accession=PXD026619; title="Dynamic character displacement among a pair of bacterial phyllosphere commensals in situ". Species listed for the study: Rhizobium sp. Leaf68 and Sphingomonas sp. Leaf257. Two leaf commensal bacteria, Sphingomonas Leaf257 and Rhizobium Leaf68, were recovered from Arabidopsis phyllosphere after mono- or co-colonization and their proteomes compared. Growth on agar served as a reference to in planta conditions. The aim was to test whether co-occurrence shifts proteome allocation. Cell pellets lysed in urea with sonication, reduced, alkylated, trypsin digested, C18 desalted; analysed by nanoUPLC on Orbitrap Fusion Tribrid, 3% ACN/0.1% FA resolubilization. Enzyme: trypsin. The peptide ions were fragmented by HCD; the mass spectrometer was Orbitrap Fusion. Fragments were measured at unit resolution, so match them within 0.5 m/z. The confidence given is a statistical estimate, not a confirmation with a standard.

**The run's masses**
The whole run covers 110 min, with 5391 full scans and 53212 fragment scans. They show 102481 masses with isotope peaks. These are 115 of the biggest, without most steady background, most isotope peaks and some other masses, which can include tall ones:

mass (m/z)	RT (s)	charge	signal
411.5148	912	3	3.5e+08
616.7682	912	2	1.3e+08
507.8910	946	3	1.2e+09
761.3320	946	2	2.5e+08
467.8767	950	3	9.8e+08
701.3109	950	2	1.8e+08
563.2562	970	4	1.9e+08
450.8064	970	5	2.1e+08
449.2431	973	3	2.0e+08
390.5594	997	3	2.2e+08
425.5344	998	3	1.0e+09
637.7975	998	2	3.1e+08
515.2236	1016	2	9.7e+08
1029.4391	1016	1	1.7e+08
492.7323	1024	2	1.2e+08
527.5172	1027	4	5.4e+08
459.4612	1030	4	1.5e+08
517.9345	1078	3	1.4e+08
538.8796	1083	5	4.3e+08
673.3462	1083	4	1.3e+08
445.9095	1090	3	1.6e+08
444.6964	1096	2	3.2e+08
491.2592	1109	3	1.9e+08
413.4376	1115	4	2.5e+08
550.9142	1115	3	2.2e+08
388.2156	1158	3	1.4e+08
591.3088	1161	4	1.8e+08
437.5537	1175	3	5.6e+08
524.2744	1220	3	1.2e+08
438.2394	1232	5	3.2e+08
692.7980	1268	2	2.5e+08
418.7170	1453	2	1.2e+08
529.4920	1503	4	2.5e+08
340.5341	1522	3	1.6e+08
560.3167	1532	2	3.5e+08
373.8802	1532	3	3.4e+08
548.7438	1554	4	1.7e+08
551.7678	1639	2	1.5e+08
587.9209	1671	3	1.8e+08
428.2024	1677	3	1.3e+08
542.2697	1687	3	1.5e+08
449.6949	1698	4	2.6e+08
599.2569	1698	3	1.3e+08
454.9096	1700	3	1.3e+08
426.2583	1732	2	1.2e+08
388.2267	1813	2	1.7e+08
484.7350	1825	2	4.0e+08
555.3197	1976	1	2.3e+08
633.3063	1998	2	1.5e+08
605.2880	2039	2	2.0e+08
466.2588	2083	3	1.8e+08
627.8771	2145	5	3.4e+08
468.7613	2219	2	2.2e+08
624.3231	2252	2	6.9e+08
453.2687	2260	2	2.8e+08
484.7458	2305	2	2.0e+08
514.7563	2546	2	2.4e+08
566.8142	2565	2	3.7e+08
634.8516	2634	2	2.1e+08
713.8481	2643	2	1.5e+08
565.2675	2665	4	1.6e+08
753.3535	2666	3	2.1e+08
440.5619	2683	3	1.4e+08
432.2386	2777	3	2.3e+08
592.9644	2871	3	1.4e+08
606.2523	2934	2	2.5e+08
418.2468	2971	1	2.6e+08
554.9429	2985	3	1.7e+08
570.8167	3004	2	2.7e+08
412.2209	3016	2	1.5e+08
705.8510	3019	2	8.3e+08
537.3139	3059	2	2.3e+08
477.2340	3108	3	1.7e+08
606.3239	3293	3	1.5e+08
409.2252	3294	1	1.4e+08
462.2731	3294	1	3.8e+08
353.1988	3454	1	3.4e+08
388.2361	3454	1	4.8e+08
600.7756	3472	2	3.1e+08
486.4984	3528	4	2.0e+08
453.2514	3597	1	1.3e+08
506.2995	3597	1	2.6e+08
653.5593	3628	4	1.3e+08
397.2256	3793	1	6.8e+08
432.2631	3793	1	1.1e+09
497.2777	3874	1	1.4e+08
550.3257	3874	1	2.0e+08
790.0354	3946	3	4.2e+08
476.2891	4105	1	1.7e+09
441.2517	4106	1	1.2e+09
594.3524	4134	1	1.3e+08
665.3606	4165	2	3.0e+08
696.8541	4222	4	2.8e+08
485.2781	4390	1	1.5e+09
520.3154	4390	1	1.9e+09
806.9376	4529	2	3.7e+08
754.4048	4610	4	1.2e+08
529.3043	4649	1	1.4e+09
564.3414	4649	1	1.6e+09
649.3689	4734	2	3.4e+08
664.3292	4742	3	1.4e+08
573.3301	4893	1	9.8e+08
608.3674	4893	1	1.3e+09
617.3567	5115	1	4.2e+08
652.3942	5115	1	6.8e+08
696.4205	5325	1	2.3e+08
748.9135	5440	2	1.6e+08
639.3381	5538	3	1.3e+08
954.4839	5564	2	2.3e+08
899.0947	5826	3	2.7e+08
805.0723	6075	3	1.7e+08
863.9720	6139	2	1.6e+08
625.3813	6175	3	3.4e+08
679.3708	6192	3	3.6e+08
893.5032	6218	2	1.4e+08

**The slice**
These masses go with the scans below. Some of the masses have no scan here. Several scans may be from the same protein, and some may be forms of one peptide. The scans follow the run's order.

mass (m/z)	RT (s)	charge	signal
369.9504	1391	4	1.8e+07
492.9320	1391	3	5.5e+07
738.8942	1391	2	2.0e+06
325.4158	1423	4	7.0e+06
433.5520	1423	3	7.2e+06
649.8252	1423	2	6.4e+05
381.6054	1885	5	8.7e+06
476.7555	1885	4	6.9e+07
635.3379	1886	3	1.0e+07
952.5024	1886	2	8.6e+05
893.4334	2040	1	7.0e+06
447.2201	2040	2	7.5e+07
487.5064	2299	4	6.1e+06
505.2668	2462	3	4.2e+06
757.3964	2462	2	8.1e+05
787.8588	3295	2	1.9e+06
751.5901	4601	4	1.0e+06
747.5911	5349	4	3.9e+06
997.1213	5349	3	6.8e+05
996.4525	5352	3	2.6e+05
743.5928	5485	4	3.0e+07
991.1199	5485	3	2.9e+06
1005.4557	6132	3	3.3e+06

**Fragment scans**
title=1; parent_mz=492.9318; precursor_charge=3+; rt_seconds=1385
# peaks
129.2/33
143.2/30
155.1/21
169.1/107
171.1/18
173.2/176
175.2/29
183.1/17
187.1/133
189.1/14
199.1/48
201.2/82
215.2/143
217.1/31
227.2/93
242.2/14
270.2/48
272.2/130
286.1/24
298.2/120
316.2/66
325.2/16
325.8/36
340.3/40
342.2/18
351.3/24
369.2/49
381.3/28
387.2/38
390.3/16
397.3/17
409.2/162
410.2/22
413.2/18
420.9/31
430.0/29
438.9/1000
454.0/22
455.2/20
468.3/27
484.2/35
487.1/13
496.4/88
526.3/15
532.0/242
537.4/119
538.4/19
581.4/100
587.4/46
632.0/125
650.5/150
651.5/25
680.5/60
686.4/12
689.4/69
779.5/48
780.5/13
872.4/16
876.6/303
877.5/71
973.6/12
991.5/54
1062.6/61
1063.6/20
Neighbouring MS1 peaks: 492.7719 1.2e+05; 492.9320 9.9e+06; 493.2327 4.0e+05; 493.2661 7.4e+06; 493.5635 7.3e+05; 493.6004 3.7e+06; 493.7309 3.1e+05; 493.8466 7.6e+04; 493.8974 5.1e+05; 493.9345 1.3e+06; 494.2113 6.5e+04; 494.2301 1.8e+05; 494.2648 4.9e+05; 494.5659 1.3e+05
Assigned peaks:
- y1 +R, 175.2
- y2 +P, 272.2
- y3 +H, 409.2
- y4 +K, 537.4
- y5 +I, 650.5
- y6 +E, 779.5
- y7 +P, 876.6
- y7++, 438.9
- y8 +D, 991.5
- y8++, 496.4
- y9 +A, 1062.6
- y9++, 532.0
- y10++ +V, 581.4
- y11++ +T, 632.0
- y12++ +D, 689.4
- b2 +VD, 215.2
- b3 +T, 316.2
- y6-H2O++, 381.3
- b3-H2O, 298.2
- b5-H2O, 468.3
- a2, 187.1
- y3 isotope, 410.2
- y4 isotope, 538.4
- y5 isotope, 651.5
- y6 isotope, 780.5
- y7 isotope, 877.5
- y9 isotope, 1063.6
Interpretation: VDTVADPEIKHPR
How sure: high, 99%
Protein: Glutathione-dependent formaldehyde dehydrogenase (HKX05_19815, A0A7Y7QYK4, Sphingomonas sanguinis)

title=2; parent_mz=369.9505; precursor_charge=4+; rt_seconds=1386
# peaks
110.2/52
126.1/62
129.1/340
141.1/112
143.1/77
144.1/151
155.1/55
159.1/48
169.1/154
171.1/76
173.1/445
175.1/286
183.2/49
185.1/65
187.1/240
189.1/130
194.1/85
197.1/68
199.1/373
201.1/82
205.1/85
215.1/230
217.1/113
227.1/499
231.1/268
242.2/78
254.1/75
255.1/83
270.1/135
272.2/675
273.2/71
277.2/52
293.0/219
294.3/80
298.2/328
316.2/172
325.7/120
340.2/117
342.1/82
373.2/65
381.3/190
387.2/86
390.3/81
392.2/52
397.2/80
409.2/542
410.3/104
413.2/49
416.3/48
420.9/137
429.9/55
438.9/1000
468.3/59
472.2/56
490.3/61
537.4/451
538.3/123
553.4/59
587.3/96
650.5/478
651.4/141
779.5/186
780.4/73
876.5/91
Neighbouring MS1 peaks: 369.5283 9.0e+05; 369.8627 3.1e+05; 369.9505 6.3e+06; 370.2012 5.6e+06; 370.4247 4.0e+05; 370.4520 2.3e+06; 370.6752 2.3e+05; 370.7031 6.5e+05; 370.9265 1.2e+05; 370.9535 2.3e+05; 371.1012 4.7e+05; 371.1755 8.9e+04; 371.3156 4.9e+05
Same neutral mass as scan 1, in a different charge state and at about the same time. The peaks in common include scan 1's y1, y2, y3, y4, y5, y6, y7 and y7++.
Assigned peaks:
- y1 +R, 175.1
- y2 +P, 272.2
- y3 +H, 409.2
- y3++, 205.1
- y4 +K, 537.4
- y5 +I, 650.5
- y6 +E, 779.5
- y6++, 390.3
- y7 +P, 876.5
- y7++, 438.9
- b2 +VD, 215.1
- b3 +T, 316.2
- y2-H2O, 254.1
- y2-NH3, 255.1
- y3-NH3, 392.2
- y6-H2O++, 381.3
- b2-H2O, 197.1
- b3-H2O, 298.2
- b4-H2O, 397.2
- b5-H2O, 468.3
- a2, 187.1
- a4, 387.2
- imm(H), 110.2
- y3 isotope, 410.3
- y4 isotope, 538.3
- y5 isotope, 651.4
- y6 isotope, 780.4
Interpretation: VDTVADPEIKHPR
How sure: high, 99%
Protein: Glutathione-dependent formaldehyde dehydrogenase (HKX05_19815, A0A7Y7QYK4, Sphingomonas sanguinis)

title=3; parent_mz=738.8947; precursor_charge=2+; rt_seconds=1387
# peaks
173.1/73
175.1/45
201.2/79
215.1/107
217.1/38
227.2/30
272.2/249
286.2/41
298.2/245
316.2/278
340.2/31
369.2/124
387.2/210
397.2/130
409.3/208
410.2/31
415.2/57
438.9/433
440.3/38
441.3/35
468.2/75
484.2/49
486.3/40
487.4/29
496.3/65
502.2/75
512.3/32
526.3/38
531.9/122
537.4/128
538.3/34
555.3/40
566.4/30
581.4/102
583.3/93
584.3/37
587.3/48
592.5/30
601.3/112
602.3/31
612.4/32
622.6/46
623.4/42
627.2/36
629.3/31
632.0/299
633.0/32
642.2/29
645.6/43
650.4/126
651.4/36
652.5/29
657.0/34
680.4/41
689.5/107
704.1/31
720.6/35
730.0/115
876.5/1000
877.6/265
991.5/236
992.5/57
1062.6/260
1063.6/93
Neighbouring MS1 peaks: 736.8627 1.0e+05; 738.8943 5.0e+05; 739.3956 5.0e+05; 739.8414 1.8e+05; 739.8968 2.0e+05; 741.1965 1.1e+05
Same neutral mass as scan 1, in a different charge state and at about the same time. The peaks in common include scan 1's y7++, y8, y8++, y9, y9++, y10++, y11++ and y12++.
Assigned peaks:
- y1 +R, 175.1
- y2 +P, 272.2
- y3 +H, 409.3
- y4 +K, 537.4
- y5 +I, 650.4
- y7 +PE, 876.5
- y7++, 438.9
- y8 +D, 991.5
- y8++, 496.3
- y9 +A, 1062.6
- y9++, 531.9
- y10++ +V, 581.4
- y11++ +T, 632.0
- y12++ +D, 689.5
- b2 +VD, 215.1
- b3 +T, 316.2
- b4 +V, 415.2
- b5 +A, 486.3
- b6 +D, 601.3
- b3-H2O, 298.2
- b4-H2O, 397.2
- b5-H2O, 468.2
- b6-H2O, 583.3
- a4, 387.2
- precursor-H2O++, 730.0
- y3 isotope, 410.2
- y4 isotope, 538.3
- b6-H2O isotope, 584.3
- b6 isotope, 602.3
- y5 isotope, 651.4
- y7 isotope, 877.6
- y8 isotope, 992.5
- y9 isotope, 1063.6
Interpretation: VDTVADPEIKHPR
How sure: high, 99%
Protein: Glutathione-dependent formaldehyde dehydrogenase (HKX05_19815, A0A7Y7QYK4, Sphingomonas sanguinis)

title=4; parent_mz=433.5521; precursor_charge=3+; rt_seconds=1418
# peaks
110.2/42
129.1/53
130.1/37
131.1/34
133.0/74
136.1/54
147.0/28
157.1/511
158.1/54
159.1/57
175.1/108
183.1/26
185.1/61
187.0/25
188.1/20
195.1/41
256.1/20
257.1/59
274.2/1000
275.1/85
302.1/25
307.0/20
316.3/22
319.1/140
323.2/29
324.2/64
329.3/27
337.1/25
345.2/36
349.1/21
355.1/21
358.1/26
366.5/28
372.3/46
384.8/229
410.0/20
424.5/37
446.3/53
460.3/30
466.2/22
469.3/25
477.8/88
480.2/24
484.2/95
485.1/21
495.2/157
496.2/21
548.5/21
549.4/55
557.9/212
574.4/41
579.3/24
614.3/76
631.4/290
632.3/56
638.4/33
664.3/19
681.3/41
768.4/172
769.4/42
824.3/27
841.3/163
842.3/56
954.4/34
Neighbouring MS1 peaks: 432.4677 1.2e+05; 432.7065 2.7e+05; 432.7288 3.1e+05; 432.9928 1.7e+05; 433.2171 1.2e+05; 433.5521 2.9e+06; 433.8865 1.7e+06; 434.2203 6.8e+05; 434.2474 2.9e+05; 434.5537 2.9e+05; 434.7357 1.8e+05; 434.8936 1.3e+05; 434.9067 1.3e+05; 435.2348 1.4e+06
Assigned peaks:
- y1 +R, 175.1
- y2 +V, 274.2
- y4 +GD, 446.3
- y5 +K, 574.4
- y6 +G, 631.4
- y6++, 316.3
- y7 +H, 768.4
- y7++, 384.8
- y8 +W, 954.4
- y8++, 477.8
- y8+++, 319.1
- y9++ +C(cam), 557.9
- b2 +AL, 185.1
- b3 +C(cam), 345.2
- a2 or y1-H2O, 157.1
- imm(H), 110.2
- imm(W), 159.1
- y6 isotope, 632.3
- y7 isotope, 769.4
Interpretation: ALC(cam)WHGKGDVR
How sure: high, 99%
Protein: Glutathione-dependent formaldehyde dehydrogenase (HKX05_19815, A0A7Y7QYK4, Sphingomonas sanguinis)

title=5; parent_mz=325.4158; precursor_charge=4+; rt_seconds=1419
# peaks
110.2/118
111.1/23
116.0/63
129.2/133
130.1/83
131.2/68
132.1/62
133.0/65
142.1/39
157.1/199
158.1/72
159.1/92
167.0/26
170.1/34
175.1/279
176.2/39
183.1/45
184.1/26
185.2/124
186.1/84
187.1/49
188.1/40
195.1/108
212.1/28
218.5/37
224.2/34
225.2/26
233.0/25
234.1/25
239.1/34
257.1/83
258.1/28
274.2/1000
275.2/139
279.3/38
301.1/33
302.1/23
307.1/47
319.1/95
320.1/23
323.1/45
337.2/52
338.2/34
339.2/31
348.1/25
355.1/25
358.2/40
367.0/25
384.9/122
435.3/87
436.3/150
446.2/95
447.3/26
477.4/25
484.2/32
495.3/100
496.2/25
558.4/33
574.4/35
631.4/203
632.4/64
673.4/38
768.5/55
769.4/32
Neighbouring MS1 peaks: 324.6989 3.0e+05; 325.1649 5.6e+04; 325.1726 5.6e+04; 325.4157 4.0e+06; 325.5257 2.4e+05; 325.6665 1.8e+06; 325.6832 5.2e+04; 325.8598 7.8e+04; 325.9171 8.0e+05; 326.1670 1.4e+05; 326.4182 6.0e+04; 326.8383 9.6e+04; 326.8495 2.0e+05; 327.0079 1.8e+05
The same neutral mass as scan 4, in a different charge state and at about the same time. Recurring here: that scan's y1, y2, y4, y5, y6, y7, y7++ and y8+++.
Assigned peaks:
- y1 +R, 175.1
- y2 +V, 274.2
- y3++ +D, 195.1
- y4 +G, 446.2
- y5 +K, 574.4
- y6 +G, 631.4
- y7 +H, 768.5
- y7++, 384.9
- y8+++ +W, 319.1
- b2 +AL, 185.2
- a2 or y1-H2O, 157.1
- y7+++ or y2-NH3, 257.1
- imm(H), 110.2
- imm(W), 159.1
- y4 isotope, 447.3
- y6 isotope, 632.4
- y7 isotope, 769.4
Interpretation: ALC(cam)WHGKGDVR
How sure: high, 99%
Protein: Glutathione-dependent formaldehyde dehydrogenase (HKX05_19815, A0A7Y7QYK4, Sphingomonas sanguinis)

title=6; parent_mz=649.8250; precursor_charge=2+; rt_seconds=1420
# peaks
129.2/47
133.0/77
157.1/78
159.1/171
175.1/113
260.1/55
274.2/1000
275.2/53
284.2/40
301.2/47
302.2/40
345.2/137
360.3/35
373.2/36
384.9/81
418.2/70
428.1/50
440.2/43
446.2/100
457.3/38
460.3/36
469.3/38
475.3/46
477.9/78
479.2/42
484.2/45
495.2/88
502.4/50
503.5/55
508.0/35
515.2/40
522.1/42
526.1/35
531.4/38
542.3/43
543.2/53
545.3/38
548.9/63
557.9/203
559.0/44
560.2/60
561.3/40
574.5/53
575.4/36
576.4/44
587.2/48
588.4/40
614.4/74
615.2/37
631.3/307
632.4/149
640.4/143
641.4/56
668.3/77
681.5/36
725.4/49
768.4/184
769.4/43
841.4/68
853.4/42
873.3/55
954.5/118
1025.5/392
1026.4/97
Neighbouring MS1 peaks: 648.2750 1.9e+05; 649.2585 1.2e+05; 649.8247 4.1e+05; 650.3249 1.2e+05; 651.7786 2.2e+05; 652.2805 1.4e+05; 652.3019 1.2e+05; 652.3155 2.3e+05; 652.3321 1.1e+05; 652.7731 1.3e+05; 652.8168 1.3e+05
Same neutral mass as scan 4, in a different charge state and at about the same time. Recurring here: that scan's y2, y4, y5, y6, y7, y7++, y8 and y9++.
Assigned peaks:
- y1 +R, 175.1
- y2 +V, 274.2
- y4 +GD, 446.2
- y5 +K, 574.5
- y6 +G, 631.3
- y7 +H, 768.4
- y7++, 384.9
- y8 +W, 954.5
- y9++ +C(cam), 557.9
- b3 +ALC(cam), 345.2
- b4 +W, 531.4
- b5 +H, 668.3
- b6 +G, 725.4
- b7 +K, 853.4
- b9 +GD, 1025.5
- imm(W), 159.1
- y6 isotope, 632.4
- y7 isotope, 769.4
- b9 isotope, 1026.4
Interpretation: ALC(cam)WHGKGDVR
How sure: high, 99%
Protein: Glutathione-dependent formaldehyde dehydrogenase (HKX05_19815, A0A7Y7QYK4, Sphingomonas sanguinis)

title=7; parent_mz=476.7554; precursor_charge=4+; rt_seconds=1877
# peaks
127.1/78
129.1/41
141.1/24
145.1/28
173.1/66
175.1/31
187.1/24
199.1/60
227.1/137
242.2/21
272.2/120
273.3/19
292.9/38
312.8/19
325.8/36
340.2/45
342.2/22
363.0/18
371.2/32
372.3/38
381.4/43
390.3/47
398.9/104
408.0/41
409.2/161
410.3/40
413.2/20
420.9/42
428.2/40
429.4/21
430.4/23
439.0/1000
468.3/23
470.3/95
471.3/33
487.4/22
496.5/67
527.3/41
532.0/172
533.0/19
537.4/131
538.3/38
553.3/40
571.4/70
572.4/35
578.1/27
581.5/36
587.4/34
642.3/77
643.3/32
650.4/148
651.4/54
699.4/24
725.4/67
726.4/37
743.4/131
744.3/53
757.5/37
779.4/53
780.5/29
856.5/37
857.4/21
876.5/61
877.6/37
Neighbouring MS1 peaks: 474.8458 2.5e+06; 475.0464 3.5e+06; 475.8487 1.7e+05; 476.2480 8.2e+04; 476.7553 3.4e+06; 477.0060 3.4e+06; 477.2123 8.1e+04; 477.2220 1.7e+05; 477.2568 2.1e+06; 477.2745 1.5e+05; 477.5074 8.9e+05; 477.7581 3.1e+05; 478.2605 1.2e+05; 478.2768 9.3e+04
Against scan 3, this peptide measures about 427.22 Da heavier. Recurring here: scan 3's y3, y4, y5, y7, y7++, y8++, y9++ and y10++. Moved by the same mass: that scan's b2 to 642.3 (b6 here), b3 to 743.4 (b7 here).
Assigned peaks:
- y1 +R, 175.1
- y3 +HP, 409.2
- y4 +K, 537.4
- y5 +I, 650.4
- y6 +E, 779.4
- y7 +P, 876.5
- y7++, 439.0
- y8++ +D, 496.5
- y9++ +A, 532.0
- y10++ +V, 581.5
- b2 +GD, 173.1
- b4 +VR, 428.2
- b5 +V, 527.3
- b6 +D, 642.3
- b7 +T, 743.4
- b7-H2O, 725.4
- a2, 145.1
- y2 or b3, 272.2
- y4 isotope, 538.3
- b6 isotope, 643.3
- y5 isotope, 651.4
- b7 isotope, 744.3
- y6 isotope, 780.5
- y7 isotope, 877.6
Interpretation: GDVRVDTVADPEIKHPR
How sure: high, 99%
Protein: Glutathione-dependent formaldehyde dehydrogenase (HKX05_19815, A0A7Y7QYK4, Sphingomonas sanguinis)

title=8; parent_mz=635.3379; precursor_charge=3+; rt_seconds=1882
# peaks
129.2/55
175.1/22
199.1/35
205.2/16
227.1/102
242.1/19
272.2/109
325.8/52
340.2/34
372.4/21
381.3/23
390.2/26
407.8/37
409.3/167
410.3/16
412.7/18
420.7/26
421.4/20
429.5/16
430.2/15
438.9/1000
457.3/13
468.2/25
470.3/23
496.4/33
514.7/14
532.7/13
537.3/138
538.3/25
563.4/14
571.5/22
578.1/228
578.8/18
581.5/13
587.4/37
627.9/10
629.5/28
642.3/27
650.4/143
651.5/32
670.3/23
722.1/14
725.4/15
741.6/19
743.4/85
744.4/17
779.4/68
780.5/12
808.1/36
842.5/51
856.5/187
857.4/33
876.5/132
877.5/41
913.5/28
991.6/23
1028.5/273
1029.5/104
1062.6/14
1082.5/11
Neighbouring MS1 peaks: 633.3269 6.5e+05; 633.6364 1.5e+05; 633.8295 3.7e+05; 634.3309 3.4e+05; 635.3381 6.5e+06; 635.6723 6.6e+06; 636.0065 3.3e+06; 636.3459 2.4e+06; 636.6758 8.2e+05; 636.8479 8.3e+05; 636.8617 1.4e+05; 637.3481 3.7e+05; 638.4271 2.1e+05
The same neutral mass as scan 7, in a different charge state and at about the same time. The peaks in common include scan 7's y1, y3, y4, y5, y6, y7, y7++ and y8++.
Assigned peaks:
- y1 +R, 175.1
- y3 +HP, 409.3
- y4 +K, 537.3
- y5 +I, 650.4
- y6 +E, 779.4
- y6++, 390.2
- y7 +P, 876.5
- y7++, 438.9
- y8 +D, 991.6
- y8++, 496.4
- y9 +A, 1062.6
- y15+++, 578.1
- b6, 642.3
- b7 +T, 743.4
- b7++, 372.4
- b8 +V, 842.5
- b9 +A, 913.5
- b10 +D, 1028.5
- b16-H2O++, 856.5
- y2 or b3, 272.2
- y3 isotope, 410.3
- y4 isotope, 538.3
- y5 isotope, 651.5
- b7 isotope, 744.4
- y6 isotope, 780.5
- y7 isotope, 877.5
- b10 isotope, 1029.5
Interpretation: GDVRVDTVADPEIKHPR
How sure: high, 99%
Protein: Glutathione-dependent formaldehyde dehydrogenase (HKX05_19815, A0A7Y7QYK4, Sphingomonas sanguinis)

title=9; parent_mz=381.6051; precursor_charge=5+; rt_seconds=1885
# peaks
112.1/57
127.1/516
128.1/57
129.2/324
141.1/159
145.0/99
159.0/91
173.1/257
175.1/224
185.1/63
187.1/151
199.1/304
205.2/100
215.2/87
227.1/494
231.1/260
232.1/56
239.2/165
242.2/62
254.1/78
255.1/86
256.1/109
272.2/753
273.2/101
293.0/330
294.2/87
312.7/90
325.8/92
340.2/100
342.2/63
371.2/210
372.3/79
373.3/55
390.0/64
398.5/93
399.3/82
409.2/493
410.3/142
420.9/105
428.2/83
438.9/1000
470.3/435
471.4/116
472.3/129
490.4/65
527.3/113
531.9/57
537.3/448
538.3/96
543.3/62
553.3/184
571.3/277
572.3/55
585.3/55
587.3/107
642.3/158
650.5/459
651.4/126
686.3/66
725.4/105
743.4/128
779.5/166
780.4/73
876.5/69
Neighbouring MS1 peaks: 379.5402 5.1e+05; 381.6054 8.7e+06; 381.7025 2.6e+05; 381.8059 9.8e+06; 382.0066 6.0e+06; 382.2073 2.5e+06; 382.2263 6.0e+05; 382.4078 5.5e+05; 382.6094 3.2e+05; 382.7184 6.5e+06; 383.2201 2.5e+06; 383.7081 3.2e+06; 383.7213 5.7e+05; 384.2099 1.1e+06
The same neutral mass as scan 8, at another charge and at about the same time. The peaks in common include that scan's b7, y1, y3, y4, y5, y6, y7 and y7++.
Assigned peaks:
- y1 +R, 175.1
- y3 +HP, 409.2
- y3++, 205.2
- y4 +K, 537.3
- y5 +I, 650.5
- y6 +E, 779.5
- y7 +P, 876.5
- y7++, 438.9
- y9++ +AD, 531.9
- b2 +GD, 173.1
- b4 +VR, 428.2
- b5 +V, 527.3
- b6 +D, 642.3
- b7 +T, 743.4
- b7-H2O, 725.4
- a2, 145.0
- y2 or b3, 272.2
- y3 isotope, 410.3
- y4 isotope, 538.3
- y5 isotope, 651.4
- y6 isotope, 780.4
Interpretation: GDVRVDTVADPEIKHPR
How sure: high, 99%
Protein: Glutathione-dependent formaldehyde dehydrogenase (HKX05_19815, A0A7Y7QYK4, Sphingomonas sanguinis)

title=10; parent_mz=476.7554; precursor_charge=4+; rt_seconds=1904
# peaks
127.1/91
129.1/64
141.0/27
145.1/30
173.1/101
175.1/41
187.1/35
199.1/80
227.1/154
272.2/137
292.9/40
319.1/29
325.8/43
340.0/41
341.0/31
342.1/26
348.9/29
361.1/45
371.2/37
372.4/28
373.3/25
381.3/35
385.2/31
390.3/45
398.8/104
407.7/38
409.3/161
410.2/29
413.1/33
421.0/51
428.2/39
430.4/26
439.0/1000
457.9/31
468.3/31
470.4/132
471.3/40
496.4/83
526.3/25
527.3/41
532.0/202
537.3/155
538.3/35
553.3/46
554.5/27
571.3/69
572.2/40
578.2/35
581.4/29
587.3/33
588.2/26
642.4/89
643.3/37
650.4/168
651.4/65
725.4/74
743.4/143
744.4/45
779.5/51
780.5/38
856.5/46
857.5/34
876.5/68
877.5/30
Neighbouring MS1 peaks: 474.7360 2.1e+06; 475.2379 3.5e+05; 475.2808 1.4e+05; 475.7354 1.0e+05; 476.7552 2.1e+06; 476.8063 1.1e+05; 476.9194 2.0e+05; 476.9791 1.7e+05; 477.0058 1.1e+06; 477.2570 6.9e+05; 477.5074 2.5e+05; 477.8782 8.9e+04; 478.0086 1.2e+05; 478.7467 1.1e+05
Same precursor as scan 7 and at about the same time. Recurring here: that scan's y4, y5, y6, y7, y7++, y8++, y9++ and y10++.
Assigned peaks:
- y1 +R, 175.1
- y2 +P, 272.2
- y3 +H, 409.3
- y4 +K, 537.3
- y5 +I, 650.4
- y6 +E, 779.5
- y7 +P, 876.5
- y7++, 439.0
- y8++ +D, 496.4
- y9++ +A, 532.0
- y10++ +V, 581.4
- b2 +GD, 173.1
- b4 +VR, 428.2
- b5 +V, 527.3
- b6 +D, 642.4
- b7 +T, 743.4
- b7-H2O, 725.4
- a2, 145.1
- y4 isotope, 538.3
- b6 isotope, 643.3
- y5 isotope, 651.4
- b7 isotope, 744.4
- y7 isotope, 877.5
Interpretation: GDVRVDTVADPEIKHPR
How sure: high, 99%
Protein: Glutathione-dependent formaldehyde dehydrogenase (HKX05_19815, A0A7Y7QYK4, Sphingomonas sanguinis)

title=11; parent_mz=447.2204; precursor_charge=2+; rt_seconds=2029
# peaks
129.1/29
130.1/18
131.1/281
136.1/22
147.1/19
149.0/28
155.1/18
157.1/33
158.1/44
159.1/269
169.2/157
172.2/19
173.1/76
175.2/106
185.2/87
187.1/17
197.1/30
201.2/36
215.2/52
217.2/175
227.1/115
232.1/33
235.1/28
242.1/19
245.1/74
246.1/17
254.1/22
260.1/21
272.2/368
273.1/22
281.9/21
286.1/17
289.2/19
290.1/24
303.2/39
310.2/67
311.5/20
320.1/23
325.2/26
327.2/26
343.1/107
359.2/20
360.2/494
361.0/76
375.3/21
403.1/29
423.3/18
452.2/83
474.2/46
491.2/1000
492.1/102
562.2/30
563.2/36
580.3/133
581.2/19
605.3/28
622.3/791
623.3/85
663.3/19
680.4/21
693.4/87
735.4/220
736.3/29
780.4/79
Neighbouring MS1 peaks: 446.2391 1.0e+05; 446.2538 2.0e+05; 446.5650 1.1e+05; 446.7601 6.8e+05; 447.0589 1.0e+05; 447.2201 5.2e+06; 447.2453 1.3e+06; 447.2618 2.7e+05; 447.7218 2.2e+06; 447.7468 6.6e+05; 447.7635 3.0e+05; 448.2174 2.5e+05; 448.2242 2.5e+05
Assigned peaks:
- y1 +R, 175.2
- y2 +G, 232.1
- y3 +A, 303.2
- y4 +G, 360.2
- y5 +M, 491.2
- y6 +M, 622.3
- y7 +L, 735.4
- b2 +SA, 159.1
- b3 +L, 272.2
- b4 +M, 403.1
- y1-H2O, 157.1
- y1-NH3, 158.1
- y2-NH3, 215.2
- y4-NH3, 343.1
- y5-NH3, 474.2
- y6-NH3, 605.3
- b3-H2O, 254.1
- a2, 131.1
- a6, 563.2
- y4 isotope, 361.0
- y5 isotope, 492.1
- y6 isotope, 623.3
- y7 isotope, 736.3
Interpretation: SALMMGAGR
How sure: high, 99%
Protein: Glutathione-dependent formaldehyde dehydrogenase (HKX05_19815, A0A7Y7QYK4, Sphingomonas sanguinis)

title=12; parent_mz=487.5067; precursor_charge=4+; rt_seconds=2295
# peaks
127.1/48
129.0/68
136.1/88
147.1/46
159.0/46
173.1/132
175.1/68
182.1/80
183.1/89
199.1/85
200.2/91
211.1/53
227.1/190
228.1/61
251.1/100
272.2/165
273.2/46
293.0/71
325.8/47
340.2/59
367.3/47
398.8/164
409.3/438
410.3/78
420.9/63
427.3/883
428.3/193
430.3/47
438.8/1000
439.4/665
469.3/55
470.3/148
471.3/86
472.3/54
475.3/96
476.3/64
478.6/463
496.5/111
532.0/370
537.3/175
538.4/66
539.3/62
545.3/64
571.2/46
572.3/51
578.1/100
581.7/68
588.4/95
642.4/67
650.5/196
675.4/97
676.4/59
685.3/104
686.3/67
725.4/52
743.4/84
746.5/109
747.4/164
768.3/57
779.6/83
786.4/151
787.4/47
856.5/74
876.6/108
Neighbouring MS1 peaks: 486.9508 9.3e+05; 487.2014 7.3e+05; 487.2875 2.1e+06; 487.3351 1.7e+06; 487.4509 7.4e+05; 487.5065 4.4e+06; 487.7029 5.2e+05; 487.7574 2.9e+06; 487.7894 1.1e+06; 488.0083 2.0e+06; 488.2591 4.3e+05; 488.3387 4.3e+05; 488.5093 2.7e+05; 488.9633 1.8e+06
Assigned peaks:
- y1 +R, 175.1
- y2 +P, 272.2
- y3 +H, 409.3
- y4 +K, 537.3
- y5 +I, 650.5
- y6 +E, 779.6
- y7 +P, 876.6
- y7++, 438.8
- y8++ +D, 496.5
- y9++ +A, 532.0
- y15+++, 578.1
- b6, 685.3
- b7 +T, 786.4
- b9++ +VA, 478.6
- y3 isotope, 410.3
- y4 isotope, 538.4
- b7 isotope, 787.4
Interpretation: (carb)-GDVRVDTVADPEIKHPR
How sure: very low, 25%
Protein: Glutathione-dependent formaldehyde dehydrogenase (HKX05_19815, A0A7Y7QYK4, Sphingomonas sanguinis), if the peptide is right

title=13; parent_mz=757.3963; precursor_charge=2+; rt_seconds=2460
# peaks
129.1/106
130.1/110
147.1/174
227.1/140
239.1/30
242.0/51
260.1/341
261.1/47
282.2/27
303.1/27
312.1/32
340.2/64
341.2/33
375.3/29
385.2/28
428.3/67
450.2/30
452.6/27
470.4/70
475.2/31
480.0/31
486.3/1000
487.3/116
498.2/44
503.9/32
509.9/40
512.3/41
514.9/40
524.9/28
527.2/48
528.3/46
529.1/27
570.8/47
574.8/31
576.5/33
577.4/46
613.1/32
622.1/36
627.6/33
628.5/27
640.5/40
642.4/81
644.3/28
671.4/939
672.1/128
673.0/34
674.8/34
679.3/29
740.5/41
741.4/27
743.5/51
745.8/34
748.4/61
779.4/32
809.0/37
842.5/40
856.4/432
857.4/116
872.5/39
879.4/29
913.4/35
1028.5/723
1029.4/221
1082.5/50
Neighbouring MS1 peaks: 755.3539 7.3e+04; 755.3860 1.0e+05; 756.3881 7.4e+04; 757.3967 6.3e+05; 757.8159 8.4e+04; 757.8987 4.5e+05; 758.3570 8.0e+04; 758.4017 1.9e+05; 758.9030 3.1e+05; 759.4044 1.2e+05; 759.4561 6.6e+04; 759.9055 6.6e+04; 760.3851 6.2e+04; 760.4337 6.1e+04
Relative to scan 9, the neutral mass is about 390.21 Da lighter. The peaks in common include that scan's b4, b5, b6 and b7. Shifted by that mass: scan 9's y4 to 147.1 (y1 here), y5 to 260.1 (y2 here), y7 to 486.3 (y4 here).
Assigned peaks:
- y1 +K, 147.1
- y2 +I, 260.1
- y4 +PE, 486.3
- y6 +AD, 672.1
- y8 +TV, 872.5
- y12++, 671.4
- b4, 428.3
- b5 +V, 527.2
- b6 +D, 642.4
- b7 +T, 743.5
- b8 +V, 842.5
- b9 +A, 913.4
- b10 +D, 1028.5
- y1-H2O, 129.1
- y1-NH3, 130.1
- y4 isotope, 487.3
- y6 isotope, 673.0
- b10 isotope, 1029.4
Interpretation: GDVRVDTVADPEIK
How sure: high, 99%
Protein: Glutathione-dependent formaldehyde dehydrogenase (HKX05_19815, A0A7Y7QYK4, Sphingomonas sanguinis)

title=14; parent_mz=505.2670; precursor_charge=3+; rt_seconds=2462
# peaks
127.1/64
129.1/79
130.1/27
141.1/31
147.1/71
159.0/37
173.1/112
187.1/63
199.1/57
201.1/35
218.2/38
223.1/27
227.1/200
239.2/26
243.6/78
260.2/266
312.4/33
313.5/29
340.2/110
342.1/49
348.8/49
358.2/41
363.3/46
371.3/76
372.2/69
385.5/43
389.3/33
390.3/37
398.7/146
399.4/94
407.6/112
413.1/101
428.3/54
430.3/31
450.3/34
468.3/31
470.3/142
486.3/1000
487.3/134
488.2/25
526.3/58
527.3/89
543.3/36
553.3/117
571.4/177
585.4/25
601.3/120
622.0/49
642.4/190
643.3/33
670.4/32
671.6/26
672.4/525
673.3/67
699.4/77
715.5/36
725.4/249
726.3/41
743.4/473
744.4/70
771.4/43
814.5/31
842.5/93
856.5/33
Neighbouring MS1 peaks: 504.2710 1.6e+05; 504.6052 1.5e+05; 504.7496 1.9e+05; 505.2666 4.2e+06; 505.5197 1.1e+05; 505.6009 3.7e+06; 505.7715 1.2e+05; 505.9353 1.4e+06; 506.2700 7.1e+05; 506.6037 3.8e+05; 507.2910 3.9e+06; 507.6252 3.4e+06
Same neutral mass as scan 13, at another charge and at about the same time. Shared peaks include that scan's b5, b6, b7, b8, y1, y2, y4 and y6.
Assigned peaks:
- y1 +K, 147.1
- y2 +I, 260.2
- y3 +E, 389.3
- y4 +P, 486.3
- y5 +D, 601.3
- y6 +A, 672.4
- y7 +V, 771.4
- y11++, 622.0
- b2 +GD, 173.1
- b4 +VR, 428.3
- b5 +V, 527.3
- b6 +D, 642.4
- b7 +T, 743.4
- b8 +V, 842.5
- y1-H2O, 129.1
- y4-H2O, 468.3
- b7-H2O, 725.4
- y4 isotope, 487.3
- b6 isotope, 643.3
- y6 isotope, 673.3
- b7-H2O isotope, 726.3
- b7 isotope, 744.4
Interpretation: GDVRVDTVADPEIK
How sure: high, 99%
Protein: Glutathione-dependent formaldehyde dehydrogenase (HKX05_19815, A0A7Y7QYK4, Sphingomonas sanguinis)

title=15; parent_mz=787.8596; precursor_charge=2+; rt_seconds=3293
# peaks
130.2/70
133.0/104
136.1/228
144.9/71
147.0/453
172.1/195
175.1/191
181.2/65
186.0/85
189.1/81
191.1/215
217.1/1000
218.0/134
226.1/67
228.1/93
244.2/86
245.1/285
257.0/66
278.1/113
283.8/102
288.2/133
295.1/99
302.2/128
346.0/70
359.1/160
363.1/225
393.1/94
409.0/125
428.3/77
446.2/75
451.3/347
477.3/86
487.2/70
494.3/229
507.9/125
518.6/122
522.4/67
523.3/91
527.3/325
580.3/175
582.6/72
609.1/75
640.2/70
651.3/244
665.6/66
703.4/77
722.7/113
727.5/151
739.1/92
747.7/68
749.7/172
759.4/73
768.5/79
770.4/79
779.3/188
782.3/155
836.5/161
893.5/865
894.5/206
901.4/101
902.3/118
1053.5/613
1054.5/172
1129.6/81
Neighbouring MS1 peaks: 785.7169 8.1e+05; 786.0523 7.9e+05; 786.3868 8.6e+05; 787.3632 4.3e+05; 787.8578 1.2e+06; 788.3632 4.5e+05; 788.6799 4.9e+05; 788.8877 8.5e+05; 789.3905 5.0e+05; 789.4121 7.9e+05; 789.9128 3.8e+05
Assigned peaks:
- y1 +R, 175.1
- y2 +L, 288.2
- y3 +Y, 451.3
- y4 +E, 580.3
- y5 +A, 651.3
- y7 +GQ, 836.5
- y8 +G, 893.5
- y9 +C(cam), 1053.5
- y9++, 527.3
- b2 +ML, 245.1
- b3 +G, 302.2
- b4 +G, 359.1
- b5 +Y, 522.4
- a2, 217.1
- a5, 494.3
- imm(Y), 136.1
- y8 isotope, 894.5
- y9 isotope, 1054.5
Interpretation: MLGGYC(cam)GGQAEYLR
How sure: high, 99%
Protein: Glutathione-dependent formaldehyde dehydrogenase (HKX05_19815, A0A7Y7QYK4, Sphingomonas sanguinis)

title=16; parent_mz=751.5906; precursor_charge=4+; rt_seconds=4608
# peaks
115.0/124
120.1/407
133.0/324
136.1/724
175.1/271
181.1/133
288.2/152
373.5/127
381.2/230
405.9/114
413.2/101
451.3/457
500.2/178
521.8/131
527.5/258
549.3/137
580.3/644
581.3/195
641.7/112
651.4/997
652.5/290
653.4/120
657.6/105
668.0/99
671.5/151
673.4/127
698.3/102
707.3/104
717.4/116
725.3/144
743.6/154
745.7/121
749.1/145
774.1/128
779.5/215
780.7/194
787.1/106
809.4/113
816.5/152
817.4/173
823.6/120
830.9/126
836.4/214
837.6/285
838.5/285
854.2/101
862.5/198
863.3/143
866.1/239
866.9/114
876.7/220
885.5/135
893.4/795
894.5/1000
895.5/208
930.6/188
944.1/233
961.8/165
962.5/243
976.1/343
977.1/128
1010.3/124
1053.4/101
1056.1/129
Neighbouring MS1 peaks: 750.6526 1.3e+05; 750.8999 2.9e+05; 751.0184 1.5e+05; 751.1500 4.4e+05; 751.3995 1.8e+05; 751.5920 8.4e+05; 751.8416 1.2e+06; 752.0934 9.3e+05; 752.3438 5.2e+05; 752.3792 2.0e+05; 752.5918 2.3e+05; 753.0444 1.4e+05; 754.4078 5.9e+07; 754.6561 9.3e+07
Relative to scan 15, the neutral mass is about 1428.63 Da heavier. The peaks in common include that scan's y2, y3, y4, y5, y7, y8, y9 and y9++.
Assigned peaks:
- y1 +R, 175.1
- y2 +L, 288.2
- y3 +Y, 451.3
- y4 +E, 580.3
- y5 +A, 651.4
- y6 +Q, 779.5
- y7 +G, 836.4
- y8 +G, 893.4
- y9 +C(cam), 1053.4
- y9++, 527.5
- y18++, 1010.3
- b4, 413.2
- b5 +S, 500.2
- b8 +PAG, 725.3
- b9 +L, 838.5
- b11++ +FG, 521.8
- b16++, 837.6
- b17++ +G, 866.1
- b18++ +G, 894.5
- b19++ +Y, 976.1
- b20++ +C(cam), 1056.1
- b18-H2O++, 885.5
- b8-H2O or b14++, 707.3
- imm(F), 120.1
- imm(Y), 136.1
- y4 isotope, 581.3
- y5 isotope, 652.5
Interpretation: AM(ox)GHSPAGLFGFSHM(ox)LGGYC(cam)GGQAEYLR
How sure: high, 99%
Protein: Glutathione-dependent formaldehyde dehydrogenase (HKX05_19815, A0A7Y7QYK4, Sphingomonas sanguinis)

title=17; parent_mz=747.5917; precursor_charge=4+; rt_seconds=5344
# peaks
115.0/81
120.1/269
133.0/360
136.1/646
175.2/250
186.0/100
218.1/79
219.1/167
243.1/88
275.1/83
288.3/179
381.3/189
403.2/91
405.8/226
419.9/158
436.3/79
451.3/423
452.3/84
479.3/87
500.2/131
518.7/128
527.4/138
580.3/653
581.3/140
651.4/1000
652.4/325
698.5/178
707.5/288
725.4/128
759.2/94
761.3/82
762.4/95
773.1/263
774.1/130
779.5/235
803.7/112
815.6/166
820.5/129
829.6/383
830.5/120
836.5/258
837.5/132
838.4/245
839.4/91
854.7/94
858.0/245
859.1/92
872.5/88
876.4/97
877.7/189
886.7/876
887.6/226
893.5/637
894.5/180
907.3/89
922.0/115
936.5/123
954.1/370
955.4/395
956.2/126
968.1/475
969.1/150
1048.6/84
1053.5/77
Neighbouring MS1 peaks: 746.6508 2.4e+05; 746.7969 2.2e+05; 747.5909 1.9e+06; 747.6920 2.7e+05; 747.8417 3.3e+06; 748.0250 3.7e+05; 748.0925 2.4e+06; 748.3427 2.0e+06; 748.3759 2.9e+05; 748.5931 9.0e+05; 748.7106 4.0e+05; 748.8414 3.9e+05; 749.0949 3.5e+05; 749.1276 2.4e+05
Compared with scan 16, this peptide measures about 16.00 Da lighter. Shared peaks include that scan's y3, y4, y5, y6, y7, y8, y9 and y9++. Shifted by that mass, divided by the ion's charge: scan 16's b16++ to 829.6, b17++ to 858.0, b18++ to 886.7, b19++ to 968.1.
Assigned peaks:
- y1 +R, 175.2
- y2 +L, 288.3
- y3 +Y, 451.3
- y4 +E, 580.3
- y5 +A, 651.4
- y6 +Q, 779.5
- y7 +G, 836.5
- y8 +G, 893.5
- y9 +C(cam), 1053.5
- y9++, 527.4
- b2 +AM(ox), 219.1
- b5 +GHS, 500.2
- b8 +PAG, 725.4
- b9 +L, 838.4
- b9++, 419.9
- b14++, 707.5
- b15++ +M, 773.1
- b16++ +L, 829.6
- b17++ +G, 858.0
- b18++ +G, 886.7
- b19++ +Y, 968.1
- y6-NH3, 762.4
- y8-NH3, 876.4
- b14-H2O++, 698.5
- b18-H2O++, 877.7
- b16-H2O++ or b9-H2O, 820.5
- imm(F), 120.1
- imm(Y), 136.1
- y3 isotope, 452.3
- y4 isotope, 581.3
- y5 isotope, 652.4
- y7 isotope, 837.5
- b9 isotope, 839.4
- y8 isotope, 894.5
Interpretation: AM(ox)GHSPAGLFGFSHMLGGYC(cam)GGQAEYLR
How sure: high, 99%
Protein: Glutathione-dependent formaldehyde dehydrogenase (HKX05_19815, A0A7Y7QYK4, Sphingomonas sanguinis)

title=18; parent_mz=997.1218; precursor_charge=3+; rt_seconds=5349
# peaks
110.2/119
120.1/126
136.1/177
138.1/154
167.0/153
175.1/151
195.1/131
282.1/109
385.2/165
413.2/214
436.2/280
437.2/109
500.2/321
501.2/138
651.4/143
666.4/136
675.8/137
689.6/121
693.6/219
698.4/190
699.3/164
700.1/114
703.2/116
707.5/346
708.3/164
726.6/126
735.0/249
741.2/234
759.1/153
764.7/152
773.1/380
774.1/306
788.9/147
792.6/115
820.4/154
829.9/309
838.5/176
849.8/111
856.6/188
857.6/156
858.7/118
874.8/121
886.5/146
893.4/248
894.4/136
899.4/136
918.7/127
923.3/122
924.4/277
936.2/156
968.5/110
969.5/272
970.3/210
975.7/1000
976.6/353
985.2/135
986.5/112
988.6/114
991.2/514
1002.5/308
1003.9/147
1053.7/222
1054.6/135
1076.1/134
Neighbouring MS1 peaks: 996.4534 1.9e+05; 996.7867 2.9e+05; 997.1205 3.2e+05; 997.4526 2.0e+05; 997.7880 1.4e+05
Assigned peaks:
- y1 +R, 175.1
- y5, 651.4
- y8 +GGQ, 893.4
- y15++, 856.6
- b4, 413.2
- b5 +S, 500.2
- b9, 838.5
- b14++, 707.5
- b15++ +M, 773.1
- b18++ +LGG, 886.5
- b14-H2O++, 698.4
- a4, 385.2
- b9-H2O or b16-H2O++, 820.4
- imm(H), 110.2
- imm(F), 120.1
- imm(Y), 136.1
- b5 isotope, 501.2
- y8 isotope, 894.4
Interpretation: AM(ox)GHSPAGLFGFSHMLGGYC(cam)GGQAEYLR via the M+2 peak
How sure: fairly high, 95%
Protein: Glutathione-dependent formaldehyde dehydrogenase (HKX05_19815, A0A7Y7QYK4, Sphingomonas sanguinis)

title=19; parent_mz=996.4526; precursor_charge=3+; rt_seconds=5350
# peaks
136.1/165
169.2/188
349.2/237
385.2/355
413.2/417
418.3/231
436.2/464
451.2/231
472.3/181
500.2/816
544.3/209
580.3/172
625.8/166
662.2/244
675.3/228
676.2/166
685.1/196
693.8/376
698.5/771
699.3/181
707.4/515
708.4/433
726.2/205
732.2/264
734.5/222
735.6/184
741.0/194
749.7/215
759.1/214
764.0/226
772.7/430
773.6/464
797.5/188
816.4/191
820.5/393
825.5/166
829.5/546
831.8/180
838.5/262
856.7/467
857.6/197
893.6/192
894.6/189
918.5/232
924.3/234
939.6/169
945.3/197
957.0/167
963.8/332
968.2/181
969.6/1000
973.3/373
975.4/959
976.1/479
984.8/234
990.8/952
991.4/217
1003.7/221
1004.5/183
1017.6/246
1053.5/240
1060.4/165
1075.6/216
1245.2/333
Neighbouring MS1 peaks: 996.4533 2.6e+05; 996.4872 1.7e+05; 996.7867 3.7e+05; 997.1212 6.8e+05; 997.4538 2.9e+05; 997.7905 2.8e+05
Same neutral mass as scan 17, at another charge and at about the same time. The peaks in common include that scan's b14++, b15++, b16++, b19++, y3, y4, y8 and y9.
Assigned peaks:
- y3 +YLR, 451.2
- y4 +E, 580.3
- y8, 893.6
- y9 +C(cam), 1053.5
- y15++, 856.7
- y17++ +FS, 973.3
- y19++ +FG, 1075.6
- b4, 413.2
- b5 +S, 500.2
- b9, 838.5
- b14++, 707.4
- b15++ +M, 772.7
- b16++ +L, 829.5
- b19++ +GGY, 968.2
- b20+++ +C(cam), 699.3
- b14-H2O++, 698.5
- b15-H2O++, 764.0
- a5 or b14+++, 472.3
- b16-H2O++ or b9-H2O, 820.5
- precursor-H2O+++, 990.8
- imm(Y), 136.1
Interpretation: AM(ox)GHSPAGLFGFSHMLGGYC(cam)GGQAEYLR
How sure: high, 98%
Protein: Glutathione-dependent formaldehyde dehydrogenase (HKX05_19815, A0A7Y7QYK4, Sphingomonas sanguinis)

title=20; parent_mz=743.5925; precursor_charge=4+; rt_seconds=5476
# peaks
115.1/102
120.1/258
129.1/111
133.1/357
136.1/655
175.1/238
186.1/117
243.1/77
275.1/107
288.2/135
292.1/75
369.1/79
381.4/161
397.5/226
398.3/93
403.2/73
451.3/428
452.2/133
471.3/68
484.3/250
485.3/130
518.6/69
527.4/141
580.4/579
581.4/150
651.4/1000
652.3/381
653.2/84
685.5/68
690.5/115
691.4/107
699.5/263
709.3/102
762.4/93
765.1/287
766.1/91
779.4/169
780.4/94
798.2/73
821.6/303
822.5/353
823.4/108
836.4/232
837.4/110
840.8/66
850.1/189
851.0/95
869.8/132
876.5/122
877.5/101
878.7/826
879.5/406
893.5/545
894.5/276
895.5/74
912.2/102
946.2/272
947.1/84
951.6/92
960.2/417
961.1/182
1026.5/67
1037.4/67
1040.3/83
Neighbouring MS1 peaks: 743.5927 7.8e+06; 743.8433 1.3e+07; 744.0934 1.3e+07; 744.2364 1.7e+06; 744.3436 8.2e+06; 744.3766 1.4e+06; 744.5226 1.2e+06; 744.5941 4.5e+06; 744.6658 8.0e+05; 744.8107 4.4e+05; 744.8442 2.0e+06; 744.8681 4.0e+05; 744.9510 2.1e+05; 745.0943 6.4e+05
Against scan 19, this peptide measures about 16.00 Da lighter. The peaks in common include scan 19's y3, y4 and y8. Shifted by that mass, divided by the ion's charge: that scan's b5 to 484.3, b9 to 822.5, b14++ to 699.5, b15++ to 765.1, b16++ to 821.6.
Assigned peaks:
- y2 +LR, 288.2
- y3 +Y, 451.3
- y4 +E, 580.4
- y5 +A, 651.4
- y6 +Q, 779.4
- y7 +G, 836.4
- y8 +G, 893.5
- y9++ +C(cam), 527.4
- b5, 484.3
- b8 +PAG, 709.3
- b9 +L, 822.5
- b11 +FG, 1026.5
- b14++ +FSH, 699.5
- b15++ +M, 765.1
- b16++ +L, 821.6
- b17++ +G, 850.1
- b18++ +G, 878.7
- b19++ +Y, 960.2
- b20++ +C(cam), 1040.3
- y6-NH3, 762.4
- y8-NH3, 876.5
- b14-H2O++, 690.5
- a4, 369.1
- y1 or a2, 175.1
- imm(F), 120.1
- imm(Y), 136.1
- y3 isotope, 452.2
- y6 isotope, 780.4
- b9 isotope, 823.4
- y7 isotope, 837.4
- y8 isotope, 894.5
Interpretation: AMGHSPAGLFGFSHMLGGYC(cam)GGQAEYLR
How sure: high, 99%
Protein: Glutathione-dependent formaldehyde dehydrogenase (HKX05_19815, A0A7Y7QYK4, Sphingomonas sanguinis)

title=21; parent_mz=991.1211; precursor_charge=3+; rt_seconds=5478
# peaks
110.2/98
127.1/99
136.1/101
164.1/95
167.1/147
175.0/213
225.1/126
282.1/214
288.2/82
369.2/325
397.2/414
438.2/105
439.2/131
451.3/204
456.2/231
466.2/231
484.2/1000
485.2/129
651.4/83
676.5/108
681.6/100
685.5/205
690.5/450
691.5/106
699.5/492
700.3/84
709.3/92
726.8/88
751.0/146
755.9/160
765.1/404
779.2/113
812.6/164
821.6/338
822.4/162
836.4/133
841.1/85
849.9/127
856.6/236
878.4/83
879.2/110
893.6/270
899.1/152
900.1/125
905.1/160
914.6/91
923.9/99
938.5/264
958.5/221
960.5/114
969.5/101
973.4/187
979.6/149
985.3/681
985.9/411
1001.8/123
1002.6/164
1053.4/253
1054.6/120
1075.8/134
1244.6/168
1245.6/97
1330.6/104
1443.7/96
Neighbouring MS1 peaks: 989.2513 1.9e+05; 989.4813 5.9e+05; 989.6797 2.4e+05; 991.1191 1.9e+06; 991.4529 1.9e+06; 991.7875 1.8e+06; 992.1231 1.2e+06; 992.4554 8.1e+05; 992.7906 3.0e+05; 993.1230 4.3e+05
Same neutral mass as scan 20, at another charge and at about the same time. The peaks in common include scan 20's b16++, b17++, b18++, y2, y3, y5, y7 and y8.
Assigned peaks:
- y1 +R, 175.0
- y2 +L, 288.2
- y3 +Y, 451.3
- y5 +AE, 651.4
- y7 +GQ, 836.4
- y8 +G, 893.6
- y9 +C(cam), 1053.4
- y12 +GGY, 1330.6
- y13 +L, 1443.7
- y15++ +HM, 856.6
- y17++ +FS, 973.4
- y19++ +FG, 1075.8
- y23++, 1244.6
- y25+++ +HS, 905.1
- y26+++ +G, 923.9
- b4, 397.2
- b5 +S, 484.2
- b8 +PAG, 709.3
- b10 +LF, 969.5
- b14++, 699.5
- b15++ +M, 765.1
- b16++ +L, 821.6
- b17++ +G, 849.9
- b18++ +G, 878.4
- b5-H2O, 466.2
- b14-H2O++, 690.5
- b15-H2O++, 755.9
- b16-H2O++, 812.6
- a4, 369.2
- a5, 456.2
- b17-H2O++ or b25+++, 841.1
- precursor-H2O+++, 985.3
- imm(H), 110.2
- imm(Y), 136.1
- b5 isotope, 485.2
Interpretation: AMGHSPAGLFGFSHMLGGYC(cam)GGQAEYLR
How sure: high, 99%
Protein: Glutathione-dependent formaldehyde dehydrogenase (HKX05_19815, A0A7Y7QYK4, Sphingomonas sanguinis)

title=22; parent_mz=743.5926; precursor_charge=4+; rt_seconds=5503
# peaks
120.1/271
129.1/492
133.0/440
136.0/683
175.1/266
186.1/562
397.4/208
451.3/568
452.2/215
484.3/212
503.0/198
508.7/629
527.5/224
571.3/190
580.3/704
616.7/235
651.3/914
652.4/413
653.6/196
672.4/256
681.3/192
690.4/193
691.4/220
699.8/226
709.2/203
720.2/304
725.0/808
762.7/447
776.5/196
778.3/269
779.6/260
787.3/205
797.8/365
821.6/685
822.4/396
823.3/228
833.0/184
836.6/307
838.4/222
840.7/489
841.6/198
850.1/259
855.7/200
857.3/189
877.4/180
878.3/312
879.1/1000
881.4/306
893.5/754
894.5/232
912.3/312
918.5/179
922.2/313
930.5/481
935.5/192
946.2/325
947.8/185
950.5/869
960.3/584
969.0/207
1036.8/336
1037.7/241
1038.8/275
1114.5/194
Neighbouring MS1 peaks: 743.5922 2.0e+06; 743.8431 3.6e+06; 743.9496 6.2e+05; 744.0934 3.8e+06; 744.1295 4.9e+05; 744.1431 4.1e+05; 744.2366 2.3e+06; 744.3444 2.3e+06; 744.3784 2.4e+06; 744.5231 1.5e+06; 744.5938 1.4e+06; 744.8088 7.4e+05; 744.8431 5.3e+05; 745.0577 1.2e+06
Same neutral mass as scan 21, at another charge and at about the same time. The peaks in common include scan 21's b14++, b16++, b17++, b18++, y3, y5, y7 and y8.
Assigned peaks:
- y3 +YLR, 451.3
- y4 +E, 580.3
- y5 +A, 651.3
- y7 +GQ, 836.6
- y8 +G, 893.5
- y9++ +C(cam), 527.5
- y22+++, 797.8
- b5, 484.3
- b8 +PAG, 709.2
- b14++, 699.8
- b16++ +ML, 821.6
- b17++ +G, 850.1
- b18++ +G, 878.3
- b19++ +Y, 960.3
- b14-H2O++, 690.4
- a8, 681.3
- y1 or a2, 175.1
- imm(F), 120.1
- imm(Y), 136.0
- y3 isotope, 452.2
- y8 isotope, 894.5
Interpretation: AMGHSPAGLFGFSHMLGGYC(cam)GGQAEYLR
How sure: high, 99%
Protein: Glutathione-dependent formaldehyde dehydrogenase (HKX05_19815, A0A7Y7QYK4, Sphingomonas sanguinis)

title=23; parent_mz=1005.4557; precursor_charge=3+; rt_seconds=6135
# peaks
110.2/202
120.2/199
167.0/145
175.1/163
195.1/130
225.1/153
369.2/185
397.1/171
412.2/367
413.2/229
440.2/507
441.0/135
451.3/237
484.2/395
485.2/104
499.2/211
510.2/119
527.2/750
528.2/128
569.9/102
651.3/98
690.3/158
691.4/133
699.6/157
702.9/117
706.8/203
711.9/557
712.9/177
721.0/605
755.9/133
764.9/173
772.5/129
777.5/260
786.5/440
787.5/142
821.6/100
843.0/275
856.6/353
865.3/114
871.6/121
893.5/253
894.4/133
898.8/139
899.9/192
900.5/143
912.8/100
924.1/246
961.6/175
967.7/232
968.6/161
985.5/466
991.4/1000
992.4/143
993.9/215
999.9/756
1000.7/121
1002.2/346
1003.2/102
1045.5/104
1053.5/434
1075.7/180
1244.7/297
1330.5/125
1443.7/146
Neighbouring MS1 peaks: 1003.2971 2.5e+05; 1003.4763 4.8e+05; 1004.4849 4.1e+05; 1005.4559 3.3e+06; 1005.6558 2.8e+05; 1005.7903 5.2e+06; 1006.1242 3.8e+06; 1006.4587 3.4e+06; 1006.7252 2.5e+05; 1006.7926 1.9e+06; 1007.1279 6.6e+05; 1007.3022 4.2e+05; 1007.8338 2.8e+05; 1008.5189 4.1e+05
Compared with scan 21, this peptide measures about 43.00 Da heavier. Recurring here: scan 21's y8, y9, y12, y13, y15++, y19++, y23++ and y26+++. Shifted by that mass, divided by the ion's charge: that scan's b4 to 440.2, b5 to 527.2, b14++ to 721.0, b15++ to 786.5, b16++ to 843.0.
Assigned peaks:
- y1 +R, 175.1
- y3 +YL, 451.3
- y5 +AE, 651.3
- y8 +GGQ, 893.5
- y9 +C(cam), 1053.5
- y12 +GGY, 1330.5
- y13 +L, 1443.7
- y15++ +HM, 856.6
- y18++ +GFS, 1002.2
- y19++ +F, 1075.7
- y23++, 1244.7
- y26+++ +GHS, 924.1
- y27+++ +M, 967.7
- b4, 440.2
- b5 +S, 527.2
- b9, 865.3
- b14++, 721.0
- b15++ +M, 786.5
- b16++ +L, 843.0
- b17++ +G, 871.6
- b14-H2O++, 711.9
- b15-H2O++, 777.5
- a4, 412.2
- y16++ or b18++, 899.9
- precursor-H2O+++, 999.9
- imm(H), 110.2
- imm(F), 120.2
- b4 isotope, 441.0
- b5 isotope, 528.2
- y8 isotope, 894.4
Interpretation: (carb)-AMGHSPAGLFGFSHMLGGYC(cam)GGQAEYLR
How sure: low, 60%
Protein: Glutathione-dependent formaldehyde dehydrogenase (HKX05_19815, A0A7Y7QYK4, Sphingomonas sanguinis), if the peptide is right

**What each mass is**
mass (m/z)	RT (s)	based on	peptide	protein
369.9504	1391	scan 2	VDTVADPEIKHPR	Glutathione-dependent formaldehyde dehydrogenase (A0A7Y7QYK4)
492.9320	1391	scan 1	VDTVADPEIKHPR	Glutathione-dependent formaldehyde dehydrogenase (A0A7Y7QYK4)
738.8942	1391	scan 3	VDTVADPEIKHPR	Glutathione-dependent formaldehyde dehydrogenase (A0A7Y7QYK4)
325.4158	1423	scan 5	ALC(cam)WHGKGDVR	Glutathione-dependent formaldehyde dehydrogenase (A0A7Y7QYK4)
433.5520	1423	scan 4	ALC(cam)WHGKGDVR	Glutathione-dependent formaldehyde dehydrogenase (A0A7Y7QYK4)
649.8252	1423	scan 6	ALC(cam)WHGKGDVR	Glutathione-dependent formaldehyde dehydrogenase (A0A7Y7QYK4)
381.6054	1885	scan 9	GDVRVDTVADPEIKHPR	Glutathione-dependent formaldehyde dehydrogenase (A0A7Y7QYK4)
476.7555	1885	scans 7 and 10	GDVRVDTVADPEIKHPR	Glutathione-dependent formaldehyde dehydrogenase (A0A7Y7QYK4)
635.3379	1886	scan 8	GDVRVDTVADPEIKHPR	Glutathione-dependent formaldehyde dehydrogenase (A0A7Y7QYK4)
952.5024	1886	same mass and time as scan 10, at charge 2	GDVRVDTVADPEIKHPR	Glutathione-dependent formaldehyde dehydrogenase (A0A7Y7QYK4)
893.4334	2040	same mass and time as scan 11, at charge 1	SALMMGAGR	Glutathione-dependent formaldehyde dehydrogenase (A0A7Y7QYK4)
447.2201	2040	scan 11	SALMMGAGR	Glutathione-dependent formaldehyde dehydrogenase (A0A7Y7QYK4)
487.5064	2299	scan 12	(carb)-GDVRVDTVADPEIKHPR (only a guess)	Glutathione-dependent formaldehyde dehydrogenase (A0A7Y7QYK4), if the peptide is right
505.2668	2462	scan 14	GDVRVDTVADPEIK	Glutathione-dependent formaldehyde dehydrogenase (A0A7Y7QYK4)
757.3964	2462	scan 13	GDVRVDTVADPEIK	Glutathione-dependent formaldehyde dehydrogenase (A0A7Y7QYK4)
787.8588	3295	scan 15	MLGGYC(cam)GGQAEYLR	Glutathione-dependent formaldehyde dehydrogenase (A0A7Y7QYK4)
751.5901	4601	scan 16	AM(ox)GHSPAGLFGFSHM(ox)LGGYC(cam)GGQAEYLR	Glutathione-dependent formaldehyde dehydrogenase (A0A7Y7QYK4)
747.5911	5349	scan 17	AM(ox)GHSPAGLFGFSHMLGGYC(cam)GGQAEYLR	Glutathione-dependent formaldehyde dehydrogenase (A0A7Y7QYK4)
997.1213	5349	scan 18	AM(ox)GHSPAGLFGFSHMLGGYC(cam)GGQAEYLR via the M+2 peak	Glutathione-dependent formaldehyde dehydrogenase (A0A7Y7QYK4)
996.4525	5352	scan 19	AM(ox)GHSPAGLFGFSHMLGGYC(cam)GGQAEYLR	Glutathione-dependent formaldehyde dehydrogenase (A0A7Y7QYK4)
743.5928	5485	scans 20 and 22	AMGHSPAGLFGFSHMLGGYC(cam)GGQAEYLR	Glutathione-dependent formaldehyde dehydrogenase (A0A7Y7QYK4)
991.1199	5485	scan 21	AMGHSPAGLFGFSHMLGGYC(cam)GGQAEYLR	Glutathione-dependent formaldehyde dehydrogenase (A0A7Y7QYK4)
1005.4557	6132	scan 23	(carb)-AMGHSPAGLFGFSHMLGGYC(cam)GGQAEYLR (uncertain)	Glutathione-dependent formaldehyde dehydrogenase (A0A7Y7QYK4), if the peptide is right

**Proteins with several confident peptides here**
- Scans 1, 2, 3, 4, 5, 6, 7, 8, 9, 10, 11, 13, 14, 15, 16, 17, 18, 19, 20, 21 and 22: 7 peptides of Glutathione-dependent formaldehyde dehydrogenase (HKX05_19815, A0A7Y7QYK4, Sphingomonas sanguinis). These scans cover residues 3-26, 117-144 and 204-212 of its 391 residues. Scans 12 and 23 may belong here too.